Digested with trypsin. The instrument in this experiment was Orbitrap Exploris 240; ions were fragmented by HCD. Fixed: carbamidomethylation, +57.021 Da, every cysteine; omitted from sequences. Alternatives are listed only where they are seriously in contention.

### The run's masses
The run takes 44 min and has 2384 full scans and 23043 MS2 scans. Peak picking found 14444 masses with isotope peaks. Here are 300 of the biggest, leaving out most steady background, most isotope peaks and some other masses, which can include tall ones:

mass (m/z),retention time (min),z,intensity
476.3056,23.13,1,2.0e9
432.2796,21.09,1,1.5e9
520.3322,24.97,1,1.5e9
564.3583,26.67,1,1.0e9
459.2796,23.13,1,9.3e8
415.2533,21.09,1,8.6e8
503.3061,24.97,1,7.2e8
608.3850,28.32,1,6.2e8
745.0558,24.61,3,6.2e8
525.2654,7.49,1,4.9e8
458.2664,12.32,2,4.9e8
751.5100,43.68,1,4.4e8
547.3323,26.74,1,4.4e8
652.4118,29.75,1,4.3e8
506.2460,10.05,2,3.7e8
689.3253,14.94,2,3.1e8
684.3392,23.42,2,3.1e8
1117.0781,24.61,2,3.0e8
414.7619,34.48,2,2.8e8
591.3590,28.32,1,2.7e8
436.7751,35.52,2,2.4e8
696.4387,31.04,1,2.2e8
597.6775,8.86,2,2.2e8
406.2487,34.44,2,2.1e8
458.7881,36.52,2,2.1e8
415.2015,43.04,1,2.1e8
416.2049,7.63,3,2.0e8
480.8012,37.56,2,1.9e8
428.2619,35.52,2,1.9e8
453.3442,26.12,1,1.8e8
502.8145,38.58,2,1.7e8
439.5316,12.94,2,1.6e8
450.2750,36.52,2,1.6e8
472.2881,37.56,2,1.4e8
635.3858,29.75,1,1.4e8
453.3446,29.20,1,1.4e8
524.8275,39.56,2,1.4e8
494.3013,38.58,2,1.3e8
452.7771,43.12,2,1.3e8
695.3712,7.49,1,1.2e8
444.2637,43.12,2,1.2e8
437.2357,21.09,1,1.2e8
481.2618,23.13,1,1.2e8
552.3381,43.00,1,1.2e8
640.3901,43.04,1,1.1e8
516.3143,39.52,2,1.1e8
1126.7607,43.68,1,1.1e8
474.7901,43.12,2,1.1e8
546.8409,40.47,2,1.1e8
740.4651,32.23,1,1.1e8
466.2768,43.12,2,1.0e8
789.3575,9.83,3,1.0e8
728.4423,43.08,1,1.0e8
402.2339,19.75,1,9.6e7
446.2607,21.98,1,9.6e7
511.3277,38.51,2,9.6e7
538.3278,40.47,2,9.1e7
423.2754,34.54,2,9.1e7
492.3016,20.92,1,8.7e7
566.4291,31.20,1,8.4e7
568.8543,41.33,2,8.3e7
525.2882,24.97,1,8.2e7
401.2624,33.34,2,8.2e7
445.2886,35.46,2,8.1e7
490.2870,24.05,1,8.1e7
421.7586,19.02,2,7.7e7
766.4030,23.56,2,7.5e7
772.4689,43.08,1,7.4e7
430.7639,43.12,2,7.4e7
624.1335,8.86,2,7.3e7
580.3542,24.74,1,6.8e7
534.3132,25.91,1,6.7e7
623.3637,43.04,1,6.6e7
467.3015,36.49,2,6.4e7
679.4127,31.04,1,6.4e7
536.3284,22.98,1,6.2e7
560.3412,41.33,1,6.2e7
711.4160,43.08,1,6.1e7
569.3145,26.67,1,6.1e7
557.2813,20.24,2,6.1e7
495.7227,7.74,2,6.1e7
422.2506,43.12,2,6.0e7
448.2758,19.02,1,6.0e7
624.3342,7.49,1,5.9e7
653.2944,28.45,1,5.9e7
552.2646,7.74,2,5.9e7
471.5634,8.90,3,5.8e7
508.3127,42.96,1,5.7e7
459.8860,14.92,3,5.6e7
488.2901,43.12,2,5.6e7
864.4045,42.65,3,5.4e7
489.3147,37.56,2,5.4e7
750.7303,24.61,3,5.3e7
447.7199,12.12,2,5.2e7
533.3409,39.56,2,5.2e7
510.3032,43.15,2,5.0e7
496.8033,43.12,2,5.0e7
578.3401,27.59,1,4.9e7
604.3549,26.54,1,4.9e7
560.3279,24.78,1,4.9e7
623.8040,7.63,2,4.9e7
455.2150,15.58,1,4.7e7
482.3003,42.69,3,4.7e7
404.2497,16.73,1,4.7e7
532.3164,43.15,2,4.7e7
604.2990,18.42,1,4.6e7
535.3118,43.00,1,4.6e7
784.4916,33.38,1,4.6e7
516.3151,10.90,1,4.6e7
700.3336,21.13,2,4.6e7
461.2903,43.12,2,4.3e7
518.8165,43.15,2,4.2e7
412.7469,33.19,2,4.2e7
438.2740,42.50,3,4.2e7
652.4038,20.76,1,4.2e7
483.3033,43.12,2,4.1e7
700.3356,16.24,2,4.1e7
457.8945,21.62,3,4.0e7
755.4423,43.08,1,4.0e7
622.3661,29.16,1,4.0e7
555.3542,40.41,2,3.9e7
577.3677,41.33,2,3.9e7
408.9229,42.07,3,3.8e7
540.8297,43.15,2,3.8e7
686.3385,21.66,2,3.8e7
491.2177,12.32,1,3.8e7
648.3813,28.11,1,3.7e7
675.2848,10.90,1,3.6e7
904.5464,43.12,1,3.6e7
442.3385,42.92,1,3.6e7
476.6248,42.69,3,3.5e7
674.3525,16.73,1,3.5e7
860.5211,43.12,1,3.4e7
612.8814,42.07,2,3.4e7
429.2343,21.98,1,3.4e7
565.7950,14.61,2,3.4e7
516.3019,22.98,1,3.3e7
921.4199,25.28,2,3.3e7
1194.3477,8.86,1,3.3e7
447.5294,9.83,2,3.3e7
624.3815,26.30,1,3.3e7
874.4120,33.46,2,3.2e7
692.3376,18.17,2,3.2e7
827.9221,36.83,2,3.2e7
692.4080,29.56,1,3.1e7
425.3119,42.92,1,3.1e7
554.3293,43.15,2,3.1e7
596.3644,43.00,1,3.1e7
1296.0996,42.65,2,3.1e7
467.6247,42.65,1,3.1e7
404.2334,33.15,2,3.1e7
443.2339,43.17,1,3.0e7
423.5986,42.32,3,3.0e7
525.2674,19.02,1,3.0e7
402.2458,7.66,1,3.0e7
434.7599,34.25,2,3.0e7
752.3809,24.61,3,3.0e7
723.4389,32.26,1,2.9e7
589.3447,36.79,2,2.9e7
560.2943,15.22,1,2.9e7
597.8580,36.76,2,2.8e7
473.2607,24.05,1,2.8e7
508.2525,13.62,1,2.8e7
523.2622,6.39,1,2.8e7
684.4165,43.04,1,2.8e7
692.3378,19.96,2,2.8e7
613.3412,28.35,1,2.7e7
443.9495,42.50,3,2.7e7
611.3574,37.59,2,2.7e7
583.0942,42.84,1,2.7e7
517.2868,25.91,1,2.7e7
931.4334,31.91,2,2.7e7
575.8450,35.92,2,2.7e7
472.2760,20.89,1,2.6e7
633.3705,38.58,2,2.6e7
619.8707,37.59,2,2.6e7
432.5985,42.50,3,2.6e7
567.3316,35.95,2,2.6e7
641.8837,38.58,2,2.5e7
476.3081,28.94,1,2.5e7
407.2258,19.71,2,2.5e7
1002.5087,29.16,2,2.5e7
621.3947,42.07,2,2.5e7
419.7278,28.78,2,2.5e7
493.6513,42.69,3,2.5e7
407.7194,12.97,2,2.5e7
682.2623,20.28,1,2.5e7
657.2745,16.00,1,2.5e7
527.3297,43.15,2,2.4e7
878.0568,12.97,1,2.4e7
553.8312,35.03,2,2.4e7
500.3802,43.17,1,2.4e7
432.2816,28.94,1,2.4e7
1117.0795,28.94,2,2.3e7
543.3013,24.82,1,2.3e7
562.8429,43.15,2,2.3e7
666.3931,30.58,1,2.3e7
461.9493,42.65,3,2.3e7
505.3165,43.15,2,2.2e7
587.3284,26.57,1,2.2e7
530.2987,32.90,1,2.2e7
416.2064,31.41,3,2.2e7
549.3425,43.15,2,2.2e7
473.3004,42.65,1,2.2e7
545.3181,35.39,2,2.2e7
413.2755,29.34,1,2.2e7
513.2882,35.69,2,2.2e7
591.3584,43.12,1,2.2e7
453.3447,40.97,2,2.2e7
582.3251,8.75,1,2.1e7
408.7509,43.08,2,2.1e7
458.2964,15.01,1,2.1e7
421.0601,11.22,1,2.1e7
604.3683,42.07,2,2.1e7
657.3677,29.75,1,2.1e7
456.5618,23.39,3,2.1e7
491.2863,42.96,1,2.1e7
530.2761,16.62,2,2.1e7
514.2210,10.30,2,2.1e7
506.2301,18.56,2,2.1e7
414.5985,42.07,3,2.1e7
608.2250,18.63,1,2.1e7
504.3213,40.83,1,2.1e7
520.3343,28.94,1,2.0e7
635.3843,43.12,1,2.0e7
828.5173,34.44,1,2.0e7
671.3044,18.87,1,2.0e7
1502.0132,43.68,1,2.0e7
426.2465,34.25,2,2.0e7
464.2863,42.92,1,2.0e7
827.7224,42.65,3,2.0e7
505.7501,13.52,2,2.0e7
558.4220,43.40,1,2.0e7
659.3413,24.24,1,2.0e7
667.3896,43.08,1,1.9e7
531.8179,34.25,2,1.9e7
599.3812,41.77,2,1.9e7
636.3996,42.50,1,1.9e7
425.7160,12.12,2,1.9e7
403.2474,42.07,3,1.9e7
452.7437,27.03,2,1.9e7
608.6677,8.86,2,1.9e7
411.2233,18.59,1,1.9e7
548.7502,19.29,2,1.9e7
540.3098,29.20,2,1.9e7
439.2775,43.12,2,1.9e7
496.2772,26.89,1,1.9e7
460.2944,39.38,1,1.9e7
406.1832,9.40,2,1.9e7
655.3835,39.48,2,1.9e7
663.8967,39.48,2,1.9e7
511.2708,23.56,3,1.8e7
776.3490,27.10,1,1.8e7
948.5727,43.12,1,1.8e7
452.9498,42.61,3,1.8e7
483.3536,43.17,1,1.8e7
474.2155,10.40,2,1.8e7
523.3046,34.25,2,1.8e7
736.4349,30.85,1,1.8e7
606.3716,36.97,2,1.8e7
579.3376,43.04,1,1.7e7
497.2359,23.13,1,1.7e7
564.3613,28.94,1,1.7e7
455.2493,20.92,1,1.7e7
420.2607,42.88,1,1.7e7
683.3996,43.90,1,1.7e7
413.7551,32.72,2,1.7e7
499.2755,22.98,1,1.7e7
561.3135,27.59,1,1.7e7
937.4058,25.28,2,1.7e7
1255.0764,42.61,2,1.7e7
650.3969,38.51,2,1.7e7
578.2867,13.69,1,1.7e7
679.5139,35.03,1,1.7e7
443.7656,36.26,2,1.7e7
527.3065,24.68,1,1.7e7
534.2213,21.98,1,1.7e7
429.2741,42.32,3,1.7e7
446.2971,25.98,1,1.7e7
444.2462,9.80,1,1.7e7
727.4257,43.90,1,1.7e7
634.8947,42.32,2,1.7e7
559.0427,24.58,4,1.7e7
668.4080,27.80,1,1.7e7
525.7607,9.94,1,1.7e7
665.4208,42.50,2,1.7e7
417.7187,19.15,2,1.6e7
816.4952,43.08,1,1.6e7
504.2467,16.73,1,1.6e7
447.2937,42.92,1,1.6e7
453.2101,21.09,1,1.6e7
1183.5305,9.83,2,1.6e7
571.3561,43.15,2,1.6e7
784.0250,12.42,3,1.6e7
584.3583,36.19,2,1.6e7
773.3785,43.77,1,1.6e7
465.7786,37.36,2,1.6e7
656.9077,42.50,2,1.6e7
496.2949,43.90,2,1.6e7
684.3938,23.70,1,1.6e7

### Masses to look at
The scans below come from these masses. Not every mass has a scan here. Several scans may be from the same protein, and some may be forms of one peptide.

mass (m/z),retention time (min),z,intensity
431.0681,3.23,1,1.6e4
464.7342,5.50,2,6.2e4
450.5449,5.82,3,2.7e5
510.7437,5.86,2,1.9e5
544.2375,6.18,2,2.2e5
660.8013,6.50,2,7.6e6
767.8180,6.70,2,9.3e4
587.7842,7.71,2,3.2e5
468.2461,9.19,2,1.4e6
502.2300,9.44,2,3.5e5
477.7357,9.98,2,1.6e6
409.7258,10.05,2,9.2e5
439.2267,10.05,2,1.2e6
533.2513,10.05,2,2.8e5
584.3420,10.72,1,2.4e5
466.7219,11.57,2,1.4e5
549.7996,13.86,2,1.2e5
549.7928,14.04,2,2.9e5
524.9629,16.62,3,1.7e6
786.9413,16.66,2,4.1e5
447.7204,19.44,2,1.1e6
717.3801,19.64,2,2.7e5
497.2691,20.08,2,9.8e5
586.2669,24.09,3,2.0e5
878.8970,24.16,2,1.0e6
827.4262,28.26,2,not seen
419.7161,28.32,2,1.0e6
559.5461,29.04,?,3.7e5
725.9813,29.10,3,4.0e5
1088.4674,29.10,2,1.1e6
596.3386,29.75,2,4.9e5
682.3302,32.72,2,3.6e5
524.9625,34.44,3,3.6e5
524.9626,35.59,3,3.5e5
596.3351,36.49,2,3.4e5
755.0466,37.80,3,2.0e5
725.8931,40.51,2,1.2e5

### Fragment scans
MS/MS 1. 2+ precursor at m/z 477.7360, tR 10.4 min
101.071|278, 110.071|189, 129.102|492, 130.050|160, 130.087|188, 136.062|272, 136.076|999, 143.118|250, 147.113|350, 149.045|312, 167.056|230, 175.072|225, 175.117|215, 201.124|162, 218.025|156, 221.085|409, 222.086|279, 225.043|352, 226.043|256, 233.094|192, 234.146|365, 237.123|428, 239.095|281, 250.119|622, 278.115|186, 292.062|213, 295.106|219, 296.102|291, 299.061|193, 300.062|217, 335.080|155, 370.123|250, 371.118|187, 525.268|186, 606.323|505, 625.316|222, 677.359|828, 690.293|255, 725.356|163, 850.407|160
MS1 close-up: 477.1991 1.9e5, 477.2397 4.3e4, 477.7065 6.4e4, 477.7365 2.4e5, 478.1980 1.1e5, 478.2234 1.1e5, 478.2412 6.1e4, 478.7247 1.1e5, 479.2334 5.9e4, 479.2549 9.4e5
Proposed peptides:
#1 NYASTGVSR	toss-up
Peak assignments: immonium Y (136.076); y1 (175.117); a2 (250.119); b2 (278.115); y6 (606.323); y7 (677.359)

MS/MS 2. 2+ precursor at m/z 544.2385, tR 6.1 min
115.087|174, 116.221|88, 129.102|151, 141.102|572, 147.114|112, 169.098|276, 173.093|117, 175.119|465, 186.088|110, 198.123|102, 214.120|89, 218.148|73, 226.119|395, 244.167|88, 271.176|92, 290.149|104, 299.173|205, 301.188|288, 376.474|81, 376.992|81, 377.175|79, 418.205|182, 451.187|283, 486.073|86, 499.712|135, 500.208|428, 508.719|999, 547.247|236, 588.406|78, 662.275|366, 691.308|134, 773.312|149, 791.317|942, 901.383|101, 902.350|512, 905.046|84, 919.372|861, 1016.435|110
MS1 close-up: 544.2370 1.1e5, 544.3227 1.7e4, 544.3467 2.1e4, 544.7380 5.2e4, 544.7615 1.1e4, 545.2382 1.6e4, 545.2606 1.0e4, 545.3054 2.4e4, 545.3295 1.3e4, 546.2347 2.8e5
Proposed peptides:
#1 APQEDEQDR	near certain
Peak assignments: a2 (141.102); b2 (169.098); y1 (175.119); int PQ-CO (198.123); int PQ (226.119); y2 (290.149); y3 (418.205); y7-H2O++ (451.187); y8-H2O++ (499.712); y8-NH3++ (500.208); y8++ (508.719); y4 (547.247); y5 (662.275); y6-H2O (773.312); y6 (791.317); y7-NH3 (902.350); y7 (919.372); y8 (1016.435)

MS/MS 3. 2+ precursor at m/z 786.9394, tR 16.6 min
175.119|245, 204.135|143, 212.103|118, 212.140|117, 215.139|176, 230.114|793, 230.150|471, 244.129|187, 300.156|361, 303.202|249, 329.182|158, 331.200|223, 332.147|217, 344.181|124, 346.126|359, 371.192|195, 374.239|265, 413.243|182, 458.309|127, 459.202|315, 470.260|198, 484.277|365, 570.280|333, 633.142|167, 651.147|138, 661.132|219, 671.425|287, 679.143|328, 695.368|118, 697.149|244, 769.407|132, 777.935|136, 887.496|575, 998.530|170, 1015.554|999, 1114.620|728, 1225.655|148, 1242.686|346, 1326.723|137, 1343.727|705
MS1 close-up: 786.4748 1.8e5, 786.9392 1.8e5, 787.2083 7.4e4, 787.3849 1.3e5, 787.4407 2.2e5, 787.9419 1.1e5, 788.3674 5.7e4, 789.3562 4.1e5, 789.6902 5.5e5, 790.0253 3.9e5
Proposed peptides:
#1 TKTQVQTDNVAVLR	near certain
Peak assignments: y1 (175.119); int TQ-H2O (212.103); b2-H2O (212.140); int TQ (230.114); b2 (230.150); a3 (303.202); int TQV (329.182); b3 (331.200); y4 (458.309); y6 (671.425); prec-H2O++ (777.935); y8 (887.496); y9-NH3 (998.530); y9 (1015.554); y10 (1114.620); y11-NH3 (1225.655); y11 (1242.686); y12 (1343.727)

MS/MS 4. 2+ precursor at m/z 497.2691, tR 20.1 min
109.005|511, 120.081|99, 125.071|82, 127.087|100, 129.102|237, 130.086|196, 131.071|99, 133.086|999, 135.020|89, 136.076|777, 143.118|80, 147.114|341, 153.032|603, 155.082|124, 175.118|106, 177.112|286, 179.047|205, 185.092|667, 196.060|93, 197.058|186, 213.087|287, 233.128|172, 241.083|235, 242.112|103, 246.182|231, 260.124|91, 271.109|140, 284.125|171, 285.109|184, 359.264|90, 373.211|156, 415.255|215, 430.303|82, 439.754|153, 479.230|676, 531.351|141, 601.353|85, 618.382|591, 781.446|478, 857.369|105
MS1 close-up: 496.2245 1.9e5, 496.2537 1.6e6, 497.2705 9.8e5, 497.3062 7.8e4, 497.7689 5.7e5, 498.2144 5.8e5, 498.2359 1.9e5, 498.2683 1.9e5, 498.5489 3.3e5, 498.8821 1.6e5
Proposed peptides:
#1 DPYSTALVK	near certain
Peak assignments: y1-H2O (129.102); y1-NH3 (130.086); immonium Y (136.076); y1 (147.114); a2 (185.092); b2 (213.087); int STA-H2O (242.112); y2 (246.182); int STA (260.124); y3 (359.264); int STAL (373.211); y4 (430.303); y8++ (439.754); y5 (531.351); y6-NH3 (601.353); y6 (618.382); y7 (781.446)

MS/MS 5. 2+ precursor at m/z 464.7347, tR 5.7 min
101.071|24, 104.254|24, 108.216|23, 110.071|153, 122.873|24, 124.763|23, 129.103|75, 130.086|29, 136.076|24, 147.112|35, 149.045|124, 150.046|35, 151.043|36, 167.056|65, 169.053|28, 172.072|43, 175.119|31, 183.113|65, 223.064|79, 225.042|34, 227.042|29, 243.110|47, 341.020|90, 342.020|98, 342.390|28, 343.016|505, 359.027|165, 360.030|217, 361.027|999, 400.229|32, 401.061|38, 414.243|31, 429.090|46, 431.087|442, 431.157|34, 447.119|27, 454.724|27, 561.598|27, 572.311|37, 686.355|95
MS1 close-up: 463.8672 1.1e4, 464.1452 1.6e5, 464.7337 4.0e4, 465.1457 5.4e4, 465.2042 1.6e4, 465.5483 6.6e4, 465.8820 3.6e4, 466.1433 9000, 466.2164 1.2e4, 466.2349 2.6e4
Proposed peptides:
#1 NGANGTAAPR	very likely
Peak assignments: b2 (172.072); y1 (175.119); b3 (243.110); y4 (414.243); y6 (572.311); y7 (686.355)

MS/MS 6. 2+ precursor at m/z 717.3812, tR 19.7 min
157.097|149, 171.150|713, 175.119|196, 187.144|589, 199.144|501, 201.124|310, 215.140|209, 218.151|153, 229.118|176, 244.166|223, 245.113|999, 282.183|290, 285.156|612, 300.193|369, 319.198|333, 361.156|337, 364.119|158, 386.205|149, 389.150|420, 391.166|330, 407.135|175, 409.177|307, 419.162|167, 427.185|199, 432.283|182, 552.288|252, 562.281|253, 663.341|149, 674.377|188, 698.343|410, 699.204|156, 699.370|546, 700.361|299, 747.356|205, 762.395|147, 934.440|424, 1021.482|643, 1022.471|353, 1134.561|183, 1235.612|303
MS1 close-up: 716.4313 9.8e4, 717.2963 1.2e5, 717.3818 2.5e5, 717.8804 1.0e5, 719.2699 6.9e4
Proposed peptides:
#1 VVTLSGDVTSAEQK	near certain
Peak assignments: a2 (171.150); b2 (199.144); b3-H2O (282.183); b3 (300.193); y3-H2O (386.205); y5 (562.281); y6 (663.341); y7 (762.395); y9 (934.440); y10 (1021.482); y11 (1134.561); y12 (1235.612)

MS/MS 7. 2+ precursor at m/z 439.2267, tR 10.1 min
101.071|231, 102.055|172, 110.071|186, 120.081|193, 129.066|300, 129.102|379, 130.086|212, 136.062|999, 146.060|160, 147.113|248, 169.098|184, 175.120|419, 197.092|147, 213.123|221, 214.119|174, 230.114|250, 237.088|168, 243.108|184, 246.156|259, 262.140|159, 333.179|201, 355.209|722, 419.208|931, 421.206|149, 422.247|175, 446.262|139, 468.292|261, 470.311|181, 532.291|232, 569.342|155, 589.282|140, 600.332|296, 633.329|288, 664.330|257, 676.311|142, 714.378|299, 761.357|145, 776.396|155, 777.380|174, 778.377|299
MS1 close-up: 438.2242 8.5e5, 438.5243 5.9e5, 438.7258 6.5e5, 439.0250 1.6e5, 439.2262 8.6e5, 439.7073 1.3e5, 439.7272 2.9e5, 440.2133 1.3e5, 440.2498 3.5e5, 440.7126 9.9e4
Proposed peptides:
#1 VNAM(ox)LADK	near certain
Peak assignments: y1-H2O (129.102); y1-NH3 (130.086); y1 (147.113); b2-NH3 (197.092); b2 (214.119); y2 (262.140); y3 (333.179); y4 (446.262); y6-CH4SO (600.332); y6 (664.330); y7-CH4SO (714.378); y7-NH3 (761.357); y7 (778.377)

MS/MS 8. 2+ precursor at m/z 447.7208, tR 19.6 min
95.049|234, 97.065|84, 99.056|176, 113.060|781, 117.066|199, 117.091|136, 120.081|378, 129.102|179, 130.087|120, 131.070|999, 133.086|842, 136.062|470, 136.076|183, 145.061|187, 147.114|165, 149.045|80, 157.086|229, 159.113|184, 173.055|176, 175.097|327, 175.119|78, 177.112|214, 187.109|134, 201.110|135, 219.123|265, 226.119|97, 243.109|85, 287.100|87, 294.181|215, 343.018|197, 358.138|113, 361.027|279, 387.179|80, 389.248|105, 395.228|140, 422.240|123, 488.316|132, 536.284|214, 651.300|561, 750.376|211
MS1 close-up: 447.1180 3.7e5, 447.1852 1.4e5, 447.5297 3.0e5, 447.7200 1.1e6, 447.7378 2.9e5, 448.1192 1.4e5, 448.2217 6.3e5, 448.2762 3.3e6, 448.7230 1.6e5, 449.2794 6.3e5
Proposed peptides:
#1 GSVDNGAFK	near certain
Peak assignments: a2 (117.066); immonium F (120.081); y1-H2O (129.102); y1-NH3 (130.087); b2 (145.061); y1 (147.114); b3-H2O (226.119); int NGA (243.109); int DNG (287.100); y2 (294.181); int DNGA (358.138); y4 (422.240); y5 (536.284); y6 (651.300); y7 (750.376)

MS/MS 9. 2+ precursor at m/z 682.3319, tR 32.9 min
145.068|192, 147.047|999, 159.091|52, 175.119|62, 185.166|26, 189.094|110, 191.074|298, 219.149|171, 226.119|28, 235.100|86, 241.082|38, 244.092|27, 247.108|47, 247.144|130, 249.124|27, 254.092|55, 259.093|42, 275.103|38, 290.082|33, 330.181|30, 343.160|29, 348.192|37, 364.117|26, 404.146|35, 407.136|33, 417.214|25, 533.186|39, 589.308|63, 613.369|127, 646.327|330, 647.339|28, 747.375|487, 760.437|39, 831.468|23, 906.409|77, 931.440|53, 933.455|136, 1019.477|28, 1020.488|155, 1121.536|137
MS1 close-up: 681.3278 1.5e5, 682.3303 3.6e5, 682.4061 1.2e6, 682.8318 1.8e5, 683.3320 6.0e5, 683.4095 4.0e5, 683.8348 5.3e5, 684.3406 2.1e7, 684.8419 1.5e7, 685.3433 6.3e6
Proposed peptides:
#1 (pyro)-QYEEAFPQLQK	very likely
Peak assignments: a2 (247.108); b2 (275.103); b3 (404.146); b4 (533.186); y5 (613.369); y6 (760.437); y7 (831.468)

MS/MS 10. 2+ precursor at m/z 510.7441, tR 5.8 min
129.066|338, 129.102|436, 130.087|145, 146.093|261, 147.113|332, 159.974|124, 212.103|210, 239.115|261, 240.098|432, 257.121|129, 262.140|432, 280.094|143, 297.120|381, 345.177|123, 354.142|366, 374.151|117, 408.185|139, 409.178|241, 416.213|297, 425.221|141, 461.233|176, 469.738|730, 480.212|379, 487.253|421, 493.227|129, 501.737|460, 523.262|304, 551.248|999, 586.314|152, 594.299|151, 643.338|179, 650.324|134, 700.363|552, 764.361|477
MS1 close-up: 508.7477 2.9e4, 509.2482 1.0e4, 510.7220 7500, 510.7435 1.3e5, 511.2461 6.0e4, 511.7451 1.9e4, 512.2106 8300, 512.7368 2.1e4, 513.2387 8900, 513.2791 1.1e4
Proposed peptides:
#1 QQGGVAAM(ox)DK	near certain
Peak assignments: y1-H2O (129.102); y1-NH3 (130.087); y1 (147.113); b2-H2O (239.115); b2-NH3 (240.098); b2 (257.121); y2 (262.140); b3-NH3 (297.120); y3-CH4SO (345.177); b4-NH3 (354.142); y3 (409.178); y4-CH4SO (416.213); y4 (480.212); y5-CH4SO (487.253); prec-H2O++ (501.737); b6-H2O (523.262); y5 (551.248); b7-H2O (594.299); y7-CH4SO (643.338); y6 (650.324); y8-CH4SO (700.363); y8 (764.361)

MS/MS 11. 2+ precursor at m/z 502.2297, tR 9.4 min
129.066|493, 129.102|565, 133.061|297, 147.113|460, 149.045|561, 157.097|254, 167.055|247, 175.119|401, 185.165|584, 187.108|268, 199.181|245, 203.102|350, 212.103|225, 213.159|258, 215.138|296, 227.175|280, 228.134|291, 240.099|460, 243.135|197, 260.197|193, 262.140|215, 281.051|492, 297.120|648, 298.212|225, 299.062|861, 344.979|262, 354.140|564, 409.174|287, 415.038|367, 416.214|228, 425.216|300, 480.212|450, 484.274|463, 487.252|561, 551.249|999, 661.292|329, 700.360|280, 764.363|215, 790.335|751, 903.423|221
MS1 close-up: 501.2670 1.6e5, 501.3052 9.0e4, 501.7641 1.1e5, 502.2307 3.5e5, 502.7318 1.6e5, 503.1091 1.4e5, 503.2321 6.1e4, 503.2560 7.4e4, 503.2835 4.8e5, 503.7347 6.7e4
Against scan 10, the neutral mass is about 17.03 Da lighter. Recurring here: that scan's y1, y2, y3, y4, y5 and y8. Moved by the same mass: that scan's b2 to 240.099.
Proposed peptides:
#1 (pyro)-QQGGVAAM(ox)DK	near certain
Peak assignments: y1-H2O (129.102); y1 (147.113); a2 (212.103); int GVA (228.134); b2 (240.099); y2 (262.140); b3 (297.120); b4 (354.140); y3 (409.174); y4-CH4SO (416.214); y4 (480.212); y5-CH4SO (487.252); y5 (551.249); y8-CH4SO (700.360); y8 (764.363)

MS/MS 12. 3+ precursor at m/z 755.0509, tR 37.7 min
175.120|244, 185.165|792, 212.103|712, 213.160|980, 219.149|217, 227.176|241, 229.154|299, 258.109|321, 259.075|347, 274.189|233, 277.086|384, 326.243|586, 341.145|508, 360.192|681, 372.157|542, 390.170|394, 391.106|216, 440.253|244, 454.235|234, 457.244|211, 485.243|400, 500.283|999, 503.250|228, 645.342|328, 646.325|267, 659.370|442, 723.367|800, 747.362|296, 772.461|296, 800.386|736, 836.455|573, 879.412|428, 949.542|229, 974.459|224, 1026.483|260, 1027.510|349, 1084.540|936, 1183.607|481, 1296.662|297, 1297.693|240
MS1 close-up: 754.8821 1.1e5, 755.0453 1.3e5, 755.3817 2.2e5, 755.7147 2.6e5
Proposed peptides:
#1 EM(ox)LIADGIDPNELLSTM(ox)AAVK	very likely
Peak assignments: y2-NH3 (229.154); b2-H2O (259.075); b2 (277.086); int PNE (341.145); b3-H2O (372.157); b3 (390.170); b4-H2O (485.243); b4 (503.250); y12++ (645.342); y7-CH4SO (659.370); y7 (723.367); y8-CH4SO (772.461); y8 (836.455); y9 (949.542); b9 (974.459)

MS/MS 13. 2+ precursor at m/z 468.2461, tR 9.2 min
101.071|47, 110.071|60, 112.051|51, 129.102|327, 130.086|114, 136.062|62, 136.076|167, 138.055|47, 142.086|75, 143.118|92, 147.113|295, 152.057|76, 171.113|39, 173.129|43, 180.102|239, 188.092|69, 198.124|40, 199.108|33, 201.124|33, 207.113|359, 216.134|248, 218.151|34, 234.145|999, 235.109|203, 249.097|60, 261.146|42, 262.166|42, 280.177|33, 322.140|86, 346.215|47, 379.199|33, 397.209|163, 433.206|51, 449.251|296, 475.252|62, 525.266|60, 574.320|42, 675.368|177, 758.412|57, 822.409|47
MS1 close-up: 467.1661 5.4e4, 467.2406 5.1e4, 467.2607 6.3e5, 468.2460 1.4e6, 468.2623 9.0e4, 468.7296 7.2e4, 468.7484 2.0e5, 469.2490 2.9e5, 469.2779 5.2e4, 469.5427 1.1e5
Proposed peptides:
#1 IM(ox)TVEQAK	near certain
Peak assignments: immonium Q (101.071); y1-H2O (129.102); y1-NH3 (130.086); y1 (147.113); y2-NH3 (201.124); y2 (218.151); y4 (475.252); y5 (574.320); y6 (675.368); y7 (822.409)

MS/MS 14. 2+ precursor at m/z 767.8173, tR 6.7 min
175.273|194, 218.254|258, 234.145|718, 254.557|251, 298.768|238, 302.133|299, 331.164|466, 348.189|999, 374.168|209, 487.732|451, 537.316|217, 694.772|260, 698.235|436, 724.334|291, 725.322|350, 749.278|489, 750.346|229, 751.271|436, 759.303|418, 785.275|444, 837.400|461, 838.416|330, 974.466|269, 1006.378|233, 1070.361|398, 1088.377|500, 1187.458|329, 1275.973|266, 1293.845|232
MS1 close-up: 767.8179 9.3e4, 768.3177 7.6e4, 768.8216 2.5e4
Proposed peptides:
#1 (ac)-SDDNSHSSDTVNSK	near certain
Peak assignments: y2 (234.145); y3-NH3 (331.164); y3 (348.189); y9++ (487.732); b13++ (694.772); b6 (698.235); prec-NH3++ (759.303); b7 (785.275); y8 (837.400); y9 (974.466); b10-H2O (1070.361); b10 (1088.377); b11 (1187.458)

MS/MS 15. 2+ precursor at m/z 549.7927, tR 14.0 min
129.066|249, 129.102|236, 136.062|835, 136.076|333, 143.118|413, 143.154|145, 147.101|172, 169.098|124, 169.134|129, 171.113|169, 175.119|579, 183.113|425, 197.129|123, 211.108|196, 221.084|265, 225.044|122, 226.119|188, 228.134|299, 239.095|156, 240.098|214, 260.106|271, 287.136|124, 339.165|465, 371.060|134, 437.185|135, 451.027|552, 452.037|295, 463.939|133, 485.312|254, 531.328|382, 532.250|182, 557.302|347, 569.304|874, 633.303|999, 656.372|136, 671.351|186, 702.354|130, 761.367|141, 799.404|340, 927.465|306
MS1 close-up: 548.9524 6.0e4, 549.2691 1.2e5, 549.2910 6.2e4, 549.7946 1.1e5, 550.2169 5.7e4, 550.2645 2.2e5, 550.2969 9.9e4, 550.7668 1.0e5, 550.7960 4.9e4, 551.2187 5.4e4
Proposed peptides:
#1 GLGAGANPEVGR picked at isotope +1	likely
Protein: Cell division protein FtsZ (ftsZ, P0A9A8, Escherichia coli), if the peptide is right
Peak assignments: a2 (143.118); b2 (171.113); y1 (175.119); b3 (228.134); y5 (557.302); y6 (671.351); y8 (799.404); y10 (927.465)

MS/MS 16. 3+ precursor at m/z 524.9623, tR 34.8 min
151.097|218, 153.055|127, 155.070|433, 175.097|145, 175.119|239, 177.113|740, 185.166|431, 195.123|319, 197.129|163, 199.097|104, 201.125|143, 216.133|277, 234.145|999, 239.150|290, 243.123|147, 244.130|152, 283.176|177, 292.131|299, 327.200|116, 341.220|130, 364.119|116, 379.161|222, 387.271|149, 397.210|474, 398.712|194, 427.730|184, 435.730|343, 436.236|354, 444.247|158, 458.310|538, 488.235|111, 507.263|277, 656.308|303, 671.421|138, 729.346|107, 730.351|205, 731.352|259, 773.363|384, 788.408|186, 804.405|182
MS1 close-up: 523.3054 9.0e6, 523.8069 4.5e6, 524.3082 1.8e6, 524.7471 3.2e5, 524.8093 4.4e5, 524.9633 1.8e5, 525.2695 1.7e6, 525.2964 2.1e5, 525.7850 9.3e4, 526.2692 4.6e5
The same neutral mass as scan 3, at another charge, but 18 min later. Shared peaks include that scan's y1, y4 and y6.
Proposed peptides:
#1 TKTQVQTDNVAVLR	very likely
Peak assignments: y1 (175.119); y3 (387.271); y8++ (444.247); y4 (458.310); y6 (671.421)

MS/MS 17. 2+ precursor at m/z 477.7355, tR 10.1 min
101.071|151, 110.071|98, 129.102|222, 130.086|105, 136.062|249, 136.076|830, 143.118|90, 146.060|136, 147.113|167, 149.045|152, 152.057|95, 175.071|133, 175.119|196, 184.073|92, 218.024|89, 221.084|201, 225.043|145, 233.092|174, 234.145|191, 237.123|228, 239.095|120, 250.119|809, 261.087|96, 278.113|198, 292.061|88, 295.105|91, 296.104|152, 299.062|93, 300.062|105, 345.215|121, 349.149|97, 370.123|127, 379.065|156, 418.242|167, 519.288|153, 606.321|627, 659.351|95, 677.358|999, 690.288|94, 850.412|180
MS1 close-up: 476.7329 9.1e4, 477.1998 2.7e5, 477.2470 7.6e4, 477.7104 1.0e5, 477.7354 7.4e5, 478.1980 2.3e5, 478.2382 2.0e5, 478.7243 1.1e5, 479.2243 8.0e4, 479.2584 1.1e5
Proposed peptides:
#1 NYASTGVSR	near certain
Peak assignments: immonium Y (136.076); y1 (175.119); a2 (250.119); b2-NH3 (261.087); b2 (278.113); b3 (349.149); y4 (418.242); y5 (519.288); y6 (606.321); y7-H2O (659.351); y7 (677.358)

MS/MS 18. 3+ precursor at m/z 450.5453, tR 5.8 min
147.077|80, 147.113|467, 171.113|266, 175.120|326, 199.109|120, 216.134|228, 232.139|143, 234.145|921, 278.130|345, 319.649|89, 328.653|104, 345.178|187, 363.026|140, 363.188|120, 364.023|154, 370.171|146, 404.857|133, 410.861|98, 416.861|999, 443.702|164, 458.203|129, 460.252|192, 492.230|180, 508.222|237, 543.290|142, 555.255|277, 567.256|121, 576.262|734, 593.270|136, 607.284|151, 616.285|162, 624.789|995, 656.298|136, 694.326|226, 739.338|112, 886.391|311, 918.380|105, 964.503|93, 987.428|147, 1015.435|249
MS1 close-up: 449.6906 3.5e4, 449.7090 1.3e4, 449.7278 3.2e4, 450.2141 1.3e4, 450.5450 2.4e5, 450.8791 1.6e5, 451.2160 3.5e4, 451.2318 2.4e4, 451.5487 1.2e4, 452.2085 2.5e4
Proposed peptides:
#1 TPGREDTTEESK	near certain
Peak assignments: y1 (147.113); a2 (171.113); b2 (199.109); y2-H2O (216.134); y2 (234.145); b6-H2O++ (319.649); b6++ (328.653); y3-H2O (345.178); y3 (363.188); b7-H2O++ (370.171); y11+++ (416.861); int GRED (458.203); y4 (492.230); int PGRED (555.255); y10-H2O++ (567.256); y10++ (576.262); y11++ (624.789); b6 (656.298); y6 (694.326); b7-H2O (739.338); b9 (987.428)

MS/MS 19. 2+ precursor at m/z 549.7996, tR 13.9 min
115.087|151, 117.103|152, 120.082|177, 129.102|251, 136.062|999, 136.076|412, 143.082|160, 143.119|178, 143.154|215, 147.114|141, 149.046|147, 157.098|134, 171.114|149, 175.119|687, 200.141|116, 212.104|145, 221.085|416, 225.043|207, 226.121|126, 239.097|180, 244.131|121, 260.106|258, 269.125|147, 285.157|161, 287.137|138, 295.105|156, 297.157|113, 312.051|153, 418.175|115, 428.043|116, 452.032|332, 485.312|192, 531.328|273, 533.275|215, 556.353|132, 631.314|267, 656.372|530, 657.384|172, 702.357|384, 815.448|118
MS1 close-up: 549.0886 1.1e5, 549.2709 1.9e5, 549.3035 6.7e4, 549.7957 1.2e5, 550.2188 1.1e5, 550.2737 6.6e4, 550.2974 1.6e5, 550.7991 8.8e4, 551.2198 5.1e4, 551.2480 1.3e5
Proposed peptides:
#1 VGEEQAPALGK	very likely
Peak assignments: a2 (129.102); y1 (147.114); b2 (157.098); y5 (485.312); y6 (556.353)

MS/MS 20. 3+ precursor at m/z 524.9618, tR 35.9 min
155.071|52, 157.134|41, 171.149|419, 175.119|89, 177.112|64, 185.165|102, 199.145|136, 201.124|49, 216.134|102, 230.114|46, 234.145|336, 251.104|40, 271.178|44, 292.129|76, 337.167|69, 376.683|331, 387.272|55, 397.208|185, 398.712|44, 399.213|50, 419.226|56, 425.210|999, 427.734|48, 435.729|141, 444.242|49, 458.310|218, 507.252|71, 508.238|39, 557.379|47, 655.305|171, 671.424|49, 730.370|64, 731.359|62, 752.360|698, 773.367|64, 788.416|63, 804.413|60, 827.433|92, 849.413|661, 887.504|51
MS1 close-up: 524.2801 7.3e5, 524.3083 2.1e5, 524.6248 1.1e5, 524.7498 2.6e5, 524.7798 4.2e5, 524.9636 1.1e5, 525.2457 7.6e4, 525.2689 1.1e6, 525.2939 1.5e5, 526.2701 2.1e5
Same neutral mass as scan 3, at another charge, but 19 min later. Shared peaks include scan 3's y1, y4, y6 and y8.
Proposed peptides:
#1 TKTQVQTDNVAVLR	very likely
Peak assignments: y1 (175.119); y2-NH3 (271.178); y3 (387.272); y4 (458.310); y5 (557.379); y6 (671.424); y8 (887.504)

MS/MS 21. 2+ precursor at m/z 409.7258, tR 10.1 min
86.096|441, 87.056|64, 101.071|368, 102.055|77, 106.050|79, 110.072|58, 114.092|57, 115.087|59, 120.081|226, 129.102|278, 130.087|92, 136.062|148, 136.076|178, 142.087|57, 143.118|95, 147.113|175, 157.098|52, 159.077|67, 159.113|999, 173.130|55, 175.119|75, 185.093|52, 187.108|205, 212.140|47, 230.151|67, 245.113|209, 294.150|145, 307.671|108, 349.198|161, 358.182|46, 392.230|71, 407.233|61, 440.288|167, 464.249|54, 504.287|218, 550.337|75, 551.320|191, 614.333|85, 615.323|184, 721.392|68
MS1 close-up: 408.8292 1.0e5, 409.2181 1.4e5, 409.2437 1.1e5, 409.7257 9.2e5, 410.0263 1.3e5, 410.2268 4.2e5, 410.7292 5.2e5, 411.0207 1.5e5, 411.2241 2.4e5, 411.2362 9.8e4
Proposed peptides:
#1 SVQPLM(ox)K	near certain
Peak assignments: immonium L/I (86.096); immonium Q (101.071); y1-H2O (129.102); y1-NH3 (130.087); y1 (147.113); a2 (159.113); b2 (187.108); y2-CH4SO (230.151); y2 (294.150); int PLM(ox) (358.182); y3 (407.233); y4-CH4SO (440.288); y4 (504.287); y5-NH3 (615.323)

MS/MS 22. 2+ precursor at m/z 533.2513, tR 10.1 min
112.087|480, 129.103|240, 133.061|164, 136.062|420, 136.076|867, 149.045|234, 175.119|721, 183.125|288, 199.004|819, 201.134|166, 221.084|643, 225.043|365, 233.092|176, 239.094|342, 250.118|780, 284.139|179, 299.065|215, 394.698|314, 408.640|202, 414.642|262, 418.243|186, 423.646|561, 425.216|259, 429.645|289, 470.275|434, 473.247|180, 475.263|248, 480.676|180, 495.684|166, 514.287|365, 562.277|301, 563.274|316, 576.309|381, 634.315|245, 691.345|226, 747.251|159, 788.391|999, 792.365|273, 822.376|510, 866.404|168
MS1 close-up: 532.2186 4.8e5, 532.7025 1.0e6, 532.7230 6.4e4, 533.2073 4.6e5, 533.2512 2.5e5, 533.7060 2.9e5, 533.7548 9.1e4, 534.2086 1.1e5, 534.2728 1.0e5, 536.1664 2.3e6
Proposed peptides:
#1 NYPDTQATR	near certain
Peak assignments: immonium R-NH3 (112.087); immonium Y (136.076); y1 (175.119); a2 (250.118); y7++ (394.698); y4 (475.263); y5 (576.309); y6 (691.345); y7 (788.391)

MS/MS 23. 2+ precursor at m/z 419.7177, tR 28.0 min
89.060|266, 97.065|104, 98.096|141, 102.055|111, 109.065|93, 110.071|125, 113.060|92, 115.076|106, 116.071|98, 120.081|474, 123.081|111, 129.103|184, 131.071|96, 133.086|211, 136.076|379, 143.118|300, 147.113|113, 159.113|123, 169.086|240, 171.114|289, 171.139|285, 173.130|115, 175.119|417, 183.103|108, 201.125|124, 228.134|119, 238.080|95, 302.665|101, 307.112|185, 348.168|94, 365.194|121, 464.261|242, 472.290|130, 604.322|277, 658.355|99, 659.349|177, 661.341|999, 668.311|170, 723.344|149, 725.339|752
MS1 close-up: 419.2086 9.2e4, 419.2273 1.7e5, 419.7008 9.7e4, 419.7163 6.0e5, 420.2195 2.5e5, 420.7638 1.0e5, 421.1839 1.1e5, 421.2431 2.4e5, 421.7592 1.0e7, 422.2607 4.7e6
Proposed peptides:
#1 LGSMM(ox)RK	long shot
#2 LGSM(ox)MRK	long shot
Localization is not certain.
Peak assignments (first sequence): y1-H2O (129.103); a2 (143.118); y1 (147.113); b2 (171.114); y5-CH4SO (604.322); y6-CH4SO (661.341); y5 (668.311); y6 (725.339)

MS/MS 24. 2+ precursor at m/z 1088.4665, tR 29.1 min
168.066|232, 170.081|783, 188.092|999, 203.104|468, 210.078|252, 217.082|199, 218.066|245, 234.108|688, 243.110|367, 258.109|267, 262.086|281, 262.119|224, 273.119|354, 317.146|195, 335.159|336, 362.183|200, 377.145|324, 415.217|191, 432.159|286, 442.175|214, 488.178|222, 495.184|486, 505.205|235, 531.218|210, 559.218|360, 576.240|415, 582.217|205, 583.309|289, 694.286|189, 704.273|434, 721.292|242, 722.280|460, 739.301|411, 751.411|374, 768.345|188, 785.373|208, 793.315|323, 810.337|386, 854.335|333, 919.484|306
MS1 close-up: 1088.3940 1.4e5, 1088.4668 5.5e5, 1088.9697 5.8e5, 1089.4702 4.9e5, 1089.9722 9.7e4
Proposed peptides:
#1 GANFDAYAGQDIVSNASCTTN	near certain
Peak assignments: int TT (203.104); y2-NH3 (217.082); y2 (234.108); b3 (243.110); int CT (262.086); int NF (262.119); int SNA (273.119); y3-H2O (317.146); y3 (335.159); int NFD (377.145); int DIVS (415.217); b5-NH3 (488.178); y4 (495.184); b5 (505.205); b6-NH3 (559.218); b6 (576.240); y5 (582.217); b7-H2O (721.292); b7-NH3 (722.280); b7 (739.301); b8-NH3 (793.315); b8 (810.337); y8 (854.335)

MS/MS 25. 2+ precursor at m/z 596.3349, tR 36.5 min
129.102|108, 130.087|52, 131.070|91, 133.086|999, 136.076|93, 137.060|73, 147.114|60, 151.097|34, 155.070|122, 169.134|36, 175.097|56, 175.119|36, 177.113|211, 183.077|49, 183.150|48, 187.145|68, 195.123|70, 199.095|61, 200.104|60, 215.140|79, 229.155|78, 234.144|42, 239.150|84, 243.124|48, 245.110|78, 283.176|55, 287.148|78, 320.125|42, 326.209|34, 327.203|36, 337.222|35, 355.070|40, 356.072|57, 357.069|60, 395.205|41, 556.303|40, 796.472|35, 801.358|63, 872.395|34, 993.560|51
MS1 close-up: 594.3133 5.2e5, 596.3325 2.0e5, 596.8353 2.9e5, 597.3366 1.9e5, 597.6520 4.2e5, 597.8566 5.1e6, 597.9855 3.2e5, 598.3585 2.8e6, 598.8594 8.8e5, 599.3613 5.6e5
Proposed peptides:
#1 TLELLSQYPK	toss-up
Peak assignments: y1-H2O (129.102); y1-NH3 (130.087); immonium Y (136.076); y1 (147.114); a2 (187.145); b2 (215.140)

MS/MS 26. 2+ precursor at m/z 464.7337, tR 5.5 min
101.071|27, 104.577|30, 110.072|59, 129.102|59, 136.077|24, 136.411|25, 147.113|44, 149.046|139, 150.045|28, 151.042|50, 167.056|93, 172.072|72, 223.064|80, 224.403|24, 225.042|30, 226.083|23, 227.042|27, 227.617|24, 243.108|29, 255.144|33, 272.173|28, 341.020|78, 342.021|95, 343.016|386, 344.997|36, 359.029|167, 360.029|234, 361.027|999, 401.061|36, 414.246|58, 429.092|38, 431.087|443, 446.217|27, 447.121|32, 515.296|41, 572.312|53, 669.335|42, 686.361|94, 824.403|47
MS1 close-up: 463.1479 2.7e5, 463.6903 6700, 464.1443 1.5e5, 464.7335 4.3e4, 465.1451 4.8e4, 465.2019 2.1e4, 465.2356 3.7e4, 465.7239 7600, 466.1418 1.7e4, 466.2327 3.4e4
Same precursor as scan 5 and at about the same time. Shared peaks include that scan's b2, b3, y4, y6 and y7.
Proposed peptides:
#1 NGANGTAAPR	very likely
Peak assignments: b2 (172.072); b3-NH3 (226.083); b3 (243.108); y2-NH3 (255.144); y2 (272.173); y4 (414.246); y5 (515.296); y6 (572.312); y7-NH3 (669.335); y7 (686.361)

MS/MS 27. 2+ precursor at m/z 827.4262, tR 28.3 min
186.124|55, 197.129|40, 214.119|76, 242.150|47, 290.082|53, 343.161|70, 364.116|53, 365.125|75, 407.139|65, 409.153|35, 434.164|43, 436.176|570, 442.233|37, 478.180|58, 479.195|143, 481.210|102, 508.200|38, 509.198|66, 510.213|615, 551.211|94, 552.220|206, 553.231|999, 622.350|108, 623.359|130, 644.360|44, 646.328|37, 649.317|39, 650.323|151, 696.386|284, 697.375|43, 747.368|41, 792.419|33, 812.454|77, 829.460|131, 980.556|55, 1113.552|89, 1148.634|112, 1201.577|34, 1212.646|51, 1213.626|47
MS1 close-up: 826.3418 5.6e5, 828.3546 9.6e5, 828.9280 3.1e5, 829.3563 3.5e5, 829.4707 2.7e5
Proposed peptides:
#1 NVEVVSSFASSSTLAR	very likely
Peak assignments: a2 (186.124); b2 (214.119); b3 (343.161); b4 (442.233); y8 (792.419); y11 (1113.552)

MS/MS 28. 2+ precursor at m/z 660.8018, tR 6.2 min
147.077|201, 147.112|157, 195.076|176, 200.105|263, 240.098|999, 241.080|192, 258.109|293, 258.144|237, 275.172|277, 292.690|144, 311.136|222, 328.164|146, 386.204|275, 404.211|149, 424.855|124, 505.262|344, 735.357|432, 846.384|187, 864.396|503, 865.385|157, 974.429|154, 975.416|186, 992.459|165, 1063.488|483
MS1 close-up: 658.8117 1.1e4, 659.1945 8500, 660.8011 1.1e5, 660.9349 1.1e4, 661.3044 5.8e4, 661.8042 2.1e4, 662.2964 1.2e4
Proposed peptides:
#1 EQAQETETEQK	near certain
Peak assignments: y1 (147.112); int QA (200.105); b2-H2O (240.098); b2-NH3 (241.080); b2 (258.109); y2-NH3 (258.144); y2 (275.172); b3-H2O (311.136); int QAQ (328.164); y3-H2O (386.204); y3 (404.211); y4 (505.262); y6 (735.357); y7-H2O (846.384); y7 (864.396); y8-H2O (974.429); y8-NH3 (975.416); y8 (992.459); y9 (1063.488)

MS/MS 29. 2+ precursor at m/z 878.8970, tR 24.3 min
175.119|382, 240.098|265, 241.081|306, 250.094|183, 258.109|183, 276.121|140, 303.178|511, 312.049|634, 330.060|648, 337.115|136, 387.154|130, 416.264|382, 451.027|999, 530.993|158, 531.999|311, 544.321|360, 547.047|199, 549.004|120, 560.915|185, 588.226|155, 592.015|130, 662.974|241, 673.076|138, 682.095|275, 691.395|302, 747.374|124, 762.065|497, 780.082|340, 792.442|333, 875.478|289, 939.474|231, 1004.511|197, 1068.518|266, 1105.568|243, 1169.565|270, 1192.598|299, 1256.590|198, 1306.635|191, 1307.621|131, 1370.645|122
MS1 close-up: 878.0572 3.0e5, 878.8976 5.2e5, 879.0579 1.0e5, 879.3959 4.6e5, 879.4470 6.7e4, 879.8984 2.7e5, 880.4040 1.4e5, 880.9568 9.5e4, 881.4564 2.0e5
Proposed peptides:
#1 (ac)-SEQNSTEM(ox)TFQIQR	very likely
Peak assignments: y1 (175.119); b2-H2O (241.081); y2 (303.178); b3 (387.154); y3 (416.264); y4 (544.321); b5 (588.226); y5 (691.395); y6 (792.442); y7-CH4SO (875.478); y7 (939.474); y8 (1068.518); y9-CH4SO (1105.568); y9 (1169.565); y10-CH4SO (1192.598); y10 (1256.590); y11-CH4SO (1306.635); y11 (1370.645)

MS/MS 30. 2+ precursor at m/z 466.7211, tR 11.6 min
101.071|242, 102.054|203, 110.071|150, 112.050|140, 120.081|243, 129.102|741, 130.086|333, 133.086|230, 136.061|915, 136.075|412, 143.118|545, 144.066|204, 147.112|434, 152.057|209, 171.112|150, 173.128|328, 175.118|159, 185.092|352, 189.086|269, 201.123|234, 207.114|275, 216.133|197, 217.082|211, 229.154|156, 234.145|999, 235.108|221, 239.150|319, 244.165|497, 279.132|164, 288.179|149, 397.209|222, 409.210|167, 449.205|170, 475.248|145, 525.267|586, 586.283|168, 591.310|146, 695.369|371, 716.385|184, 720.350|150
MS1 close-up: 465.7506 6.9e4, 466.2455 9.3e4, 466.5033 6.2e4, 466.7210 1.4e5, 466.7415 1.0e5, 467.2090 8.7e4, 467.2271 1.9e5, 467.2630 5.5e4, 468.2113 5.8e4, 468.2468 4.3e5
Proposed peptides:
#1 DPETM(ox)VPK	likely
Peak assignments: immonium E (102.054); y1-H2O (129.102); y1-NH3 (130.086); y1 (147.112); a2 (185.092); y2 (244.165); y7++ (409.210); y5 (591.310); y6 (720.350)

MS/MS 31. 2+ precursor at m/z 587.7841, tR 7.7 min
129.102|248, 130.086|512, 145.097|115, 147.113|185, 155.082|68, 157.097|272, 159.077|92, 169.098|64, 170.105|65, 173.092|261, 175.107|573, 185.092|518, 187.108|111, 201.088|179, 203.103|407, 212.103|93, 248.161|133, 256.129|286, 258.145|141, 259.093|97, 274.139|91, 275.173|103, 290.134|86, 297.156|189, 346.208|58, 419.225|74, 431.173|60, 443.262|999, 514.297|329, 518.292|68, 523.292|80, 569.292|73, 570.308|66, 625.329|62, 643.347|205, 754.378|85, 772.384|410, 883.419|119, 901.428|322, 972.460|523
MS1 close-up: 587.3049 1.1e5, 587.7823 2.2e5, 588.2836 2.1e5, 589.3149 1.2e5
Proposed peptides:
#1 TTAEEEAPAQK	near certain
Peak assignments: y1-H2O (129.102); y1-NH3 (130.086); int TA-CO (145.097); y1 (147.113); int TA-H2O (155.082); int AP (169.098); int TA (173.092); a2 (175.107); b2-H2O (185.092); int AE (201.088); b2 (203.103); b3-H2O (256.129); y2-NH3 (258.145); int EE (259.093); b3 (274.139); y2 (275.173); int PAQ (297.156); y3 (346.208); y4 (443.262); y5 (514.297); y6-H2O (625.329); y6 (643.347); y7-H2O (754.378); y7 (772.384); y8-H2O (883.419); y8 (901.428); y9 (972.460)

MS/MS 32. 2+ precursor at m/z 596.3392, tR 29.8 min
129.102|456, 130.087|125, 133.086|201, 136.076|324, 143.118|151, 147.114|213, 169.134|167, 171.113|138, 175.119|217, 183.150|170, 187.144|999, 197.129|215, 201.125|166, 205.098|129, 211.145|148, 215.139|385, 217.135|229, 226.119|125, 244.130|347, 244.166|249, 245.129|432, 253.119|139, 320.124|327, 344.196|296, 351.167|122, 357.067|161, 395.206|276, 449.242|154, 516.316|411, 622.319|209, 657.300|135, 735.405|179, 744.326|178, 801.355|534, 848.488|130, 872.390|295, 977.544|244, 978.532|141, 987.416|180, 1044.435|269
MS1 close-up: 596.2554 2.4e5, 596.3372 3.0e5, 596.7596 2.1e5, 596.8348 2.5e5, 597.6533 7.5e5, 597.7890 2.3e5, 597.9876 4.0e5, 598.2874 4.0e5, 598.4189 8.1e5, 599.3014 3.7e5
Proposed peptides:
#1 TLELLSQYPK	near certain
Peak assignments: y1-H2O (129.102); y1-NH3 (130.087); immonium Y (136.076); y1 (147.114); a2 (187.144); b2-H2O (197.129); b2 (215.139); y2 (244.166); y5 (622.319); y6 (735.405); y7 (848.488); y8 (977.544)

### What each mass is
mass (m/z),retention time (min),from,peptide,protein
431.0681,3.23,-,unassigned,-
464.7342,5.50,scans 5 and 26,NGANGTAAPR,-
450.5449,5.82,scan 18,TPGREDTTEESK,-
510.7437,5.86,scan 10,QQGGVAAM(ox)DK,-
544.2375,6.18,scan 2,APQEDEQDR,-
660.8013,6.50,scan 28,EQAQETETEQK,-
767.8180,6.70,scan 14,(ac)-SDDNSHSSDTVNSK,-
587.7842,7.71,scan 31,TTAEEEAPAQK,-
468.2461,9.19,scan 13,IM(ox)TVEQAK,-
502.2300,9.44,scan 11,(pyro)-QQGGVAAM(ox)DK,-
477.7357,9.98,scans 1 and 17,NYASTGVSR,-
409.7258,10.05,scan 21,SVQPLM(ox)K,-
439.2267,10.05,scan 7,VNAM(ox)LADK,-
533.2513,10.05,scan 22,NYPDTQATR,-
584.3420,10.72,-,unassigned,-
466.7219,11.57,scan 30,DPETM(ox)VPK (uncertain),-
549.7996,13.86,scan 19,VGEEQAPALGK,-
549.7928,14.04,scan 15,GLGAGANPEVGR picked at isotope +1 (uncertain),"ftsZ, if the peptide is right"
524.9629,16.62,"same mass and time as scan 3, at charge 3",TKTQVQTDNVAVLR,-
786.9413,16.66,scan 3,TKTQVQTDNVAVLR,-
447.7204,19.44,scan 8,GSVDNGAFK,-
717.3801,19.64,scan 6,VVTLSGDVTSAEQK,-
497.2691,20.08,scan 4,DPYSTALVK,-
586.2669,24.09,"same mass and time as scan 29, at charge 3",(ac)-SEQNSTEM(ox)TFQIQR,-
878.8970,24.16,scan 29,(ac)-SEQNSTEM(ox)TFQIQR,-
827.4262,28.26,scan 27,NVEVVSSFASSSTLAR,-
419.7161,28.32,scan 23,LGSMM(ox)RK (only a guess),-
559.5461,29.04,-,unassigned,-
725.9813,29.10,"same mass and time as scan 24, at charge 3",GANFDAYAGQDIVSNASCTTN,-
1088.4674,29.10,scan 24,GANFDAYAGQDIVSNASCTTN,-
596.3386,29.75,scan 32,TLELLSQYPK,-
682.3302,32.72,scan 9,(pyro)-QYEEAFPQLQK,-
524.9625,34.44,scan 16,TKTQVQTDNVAVLR,-
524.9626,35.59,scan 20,TKTQVQTDNVAVLR,-
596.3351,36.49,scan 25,TLELLSQYPK (uncertain),-
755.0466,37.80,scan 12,EM(ox)LIADGIDPNELLSTM(ox)AAVK,-
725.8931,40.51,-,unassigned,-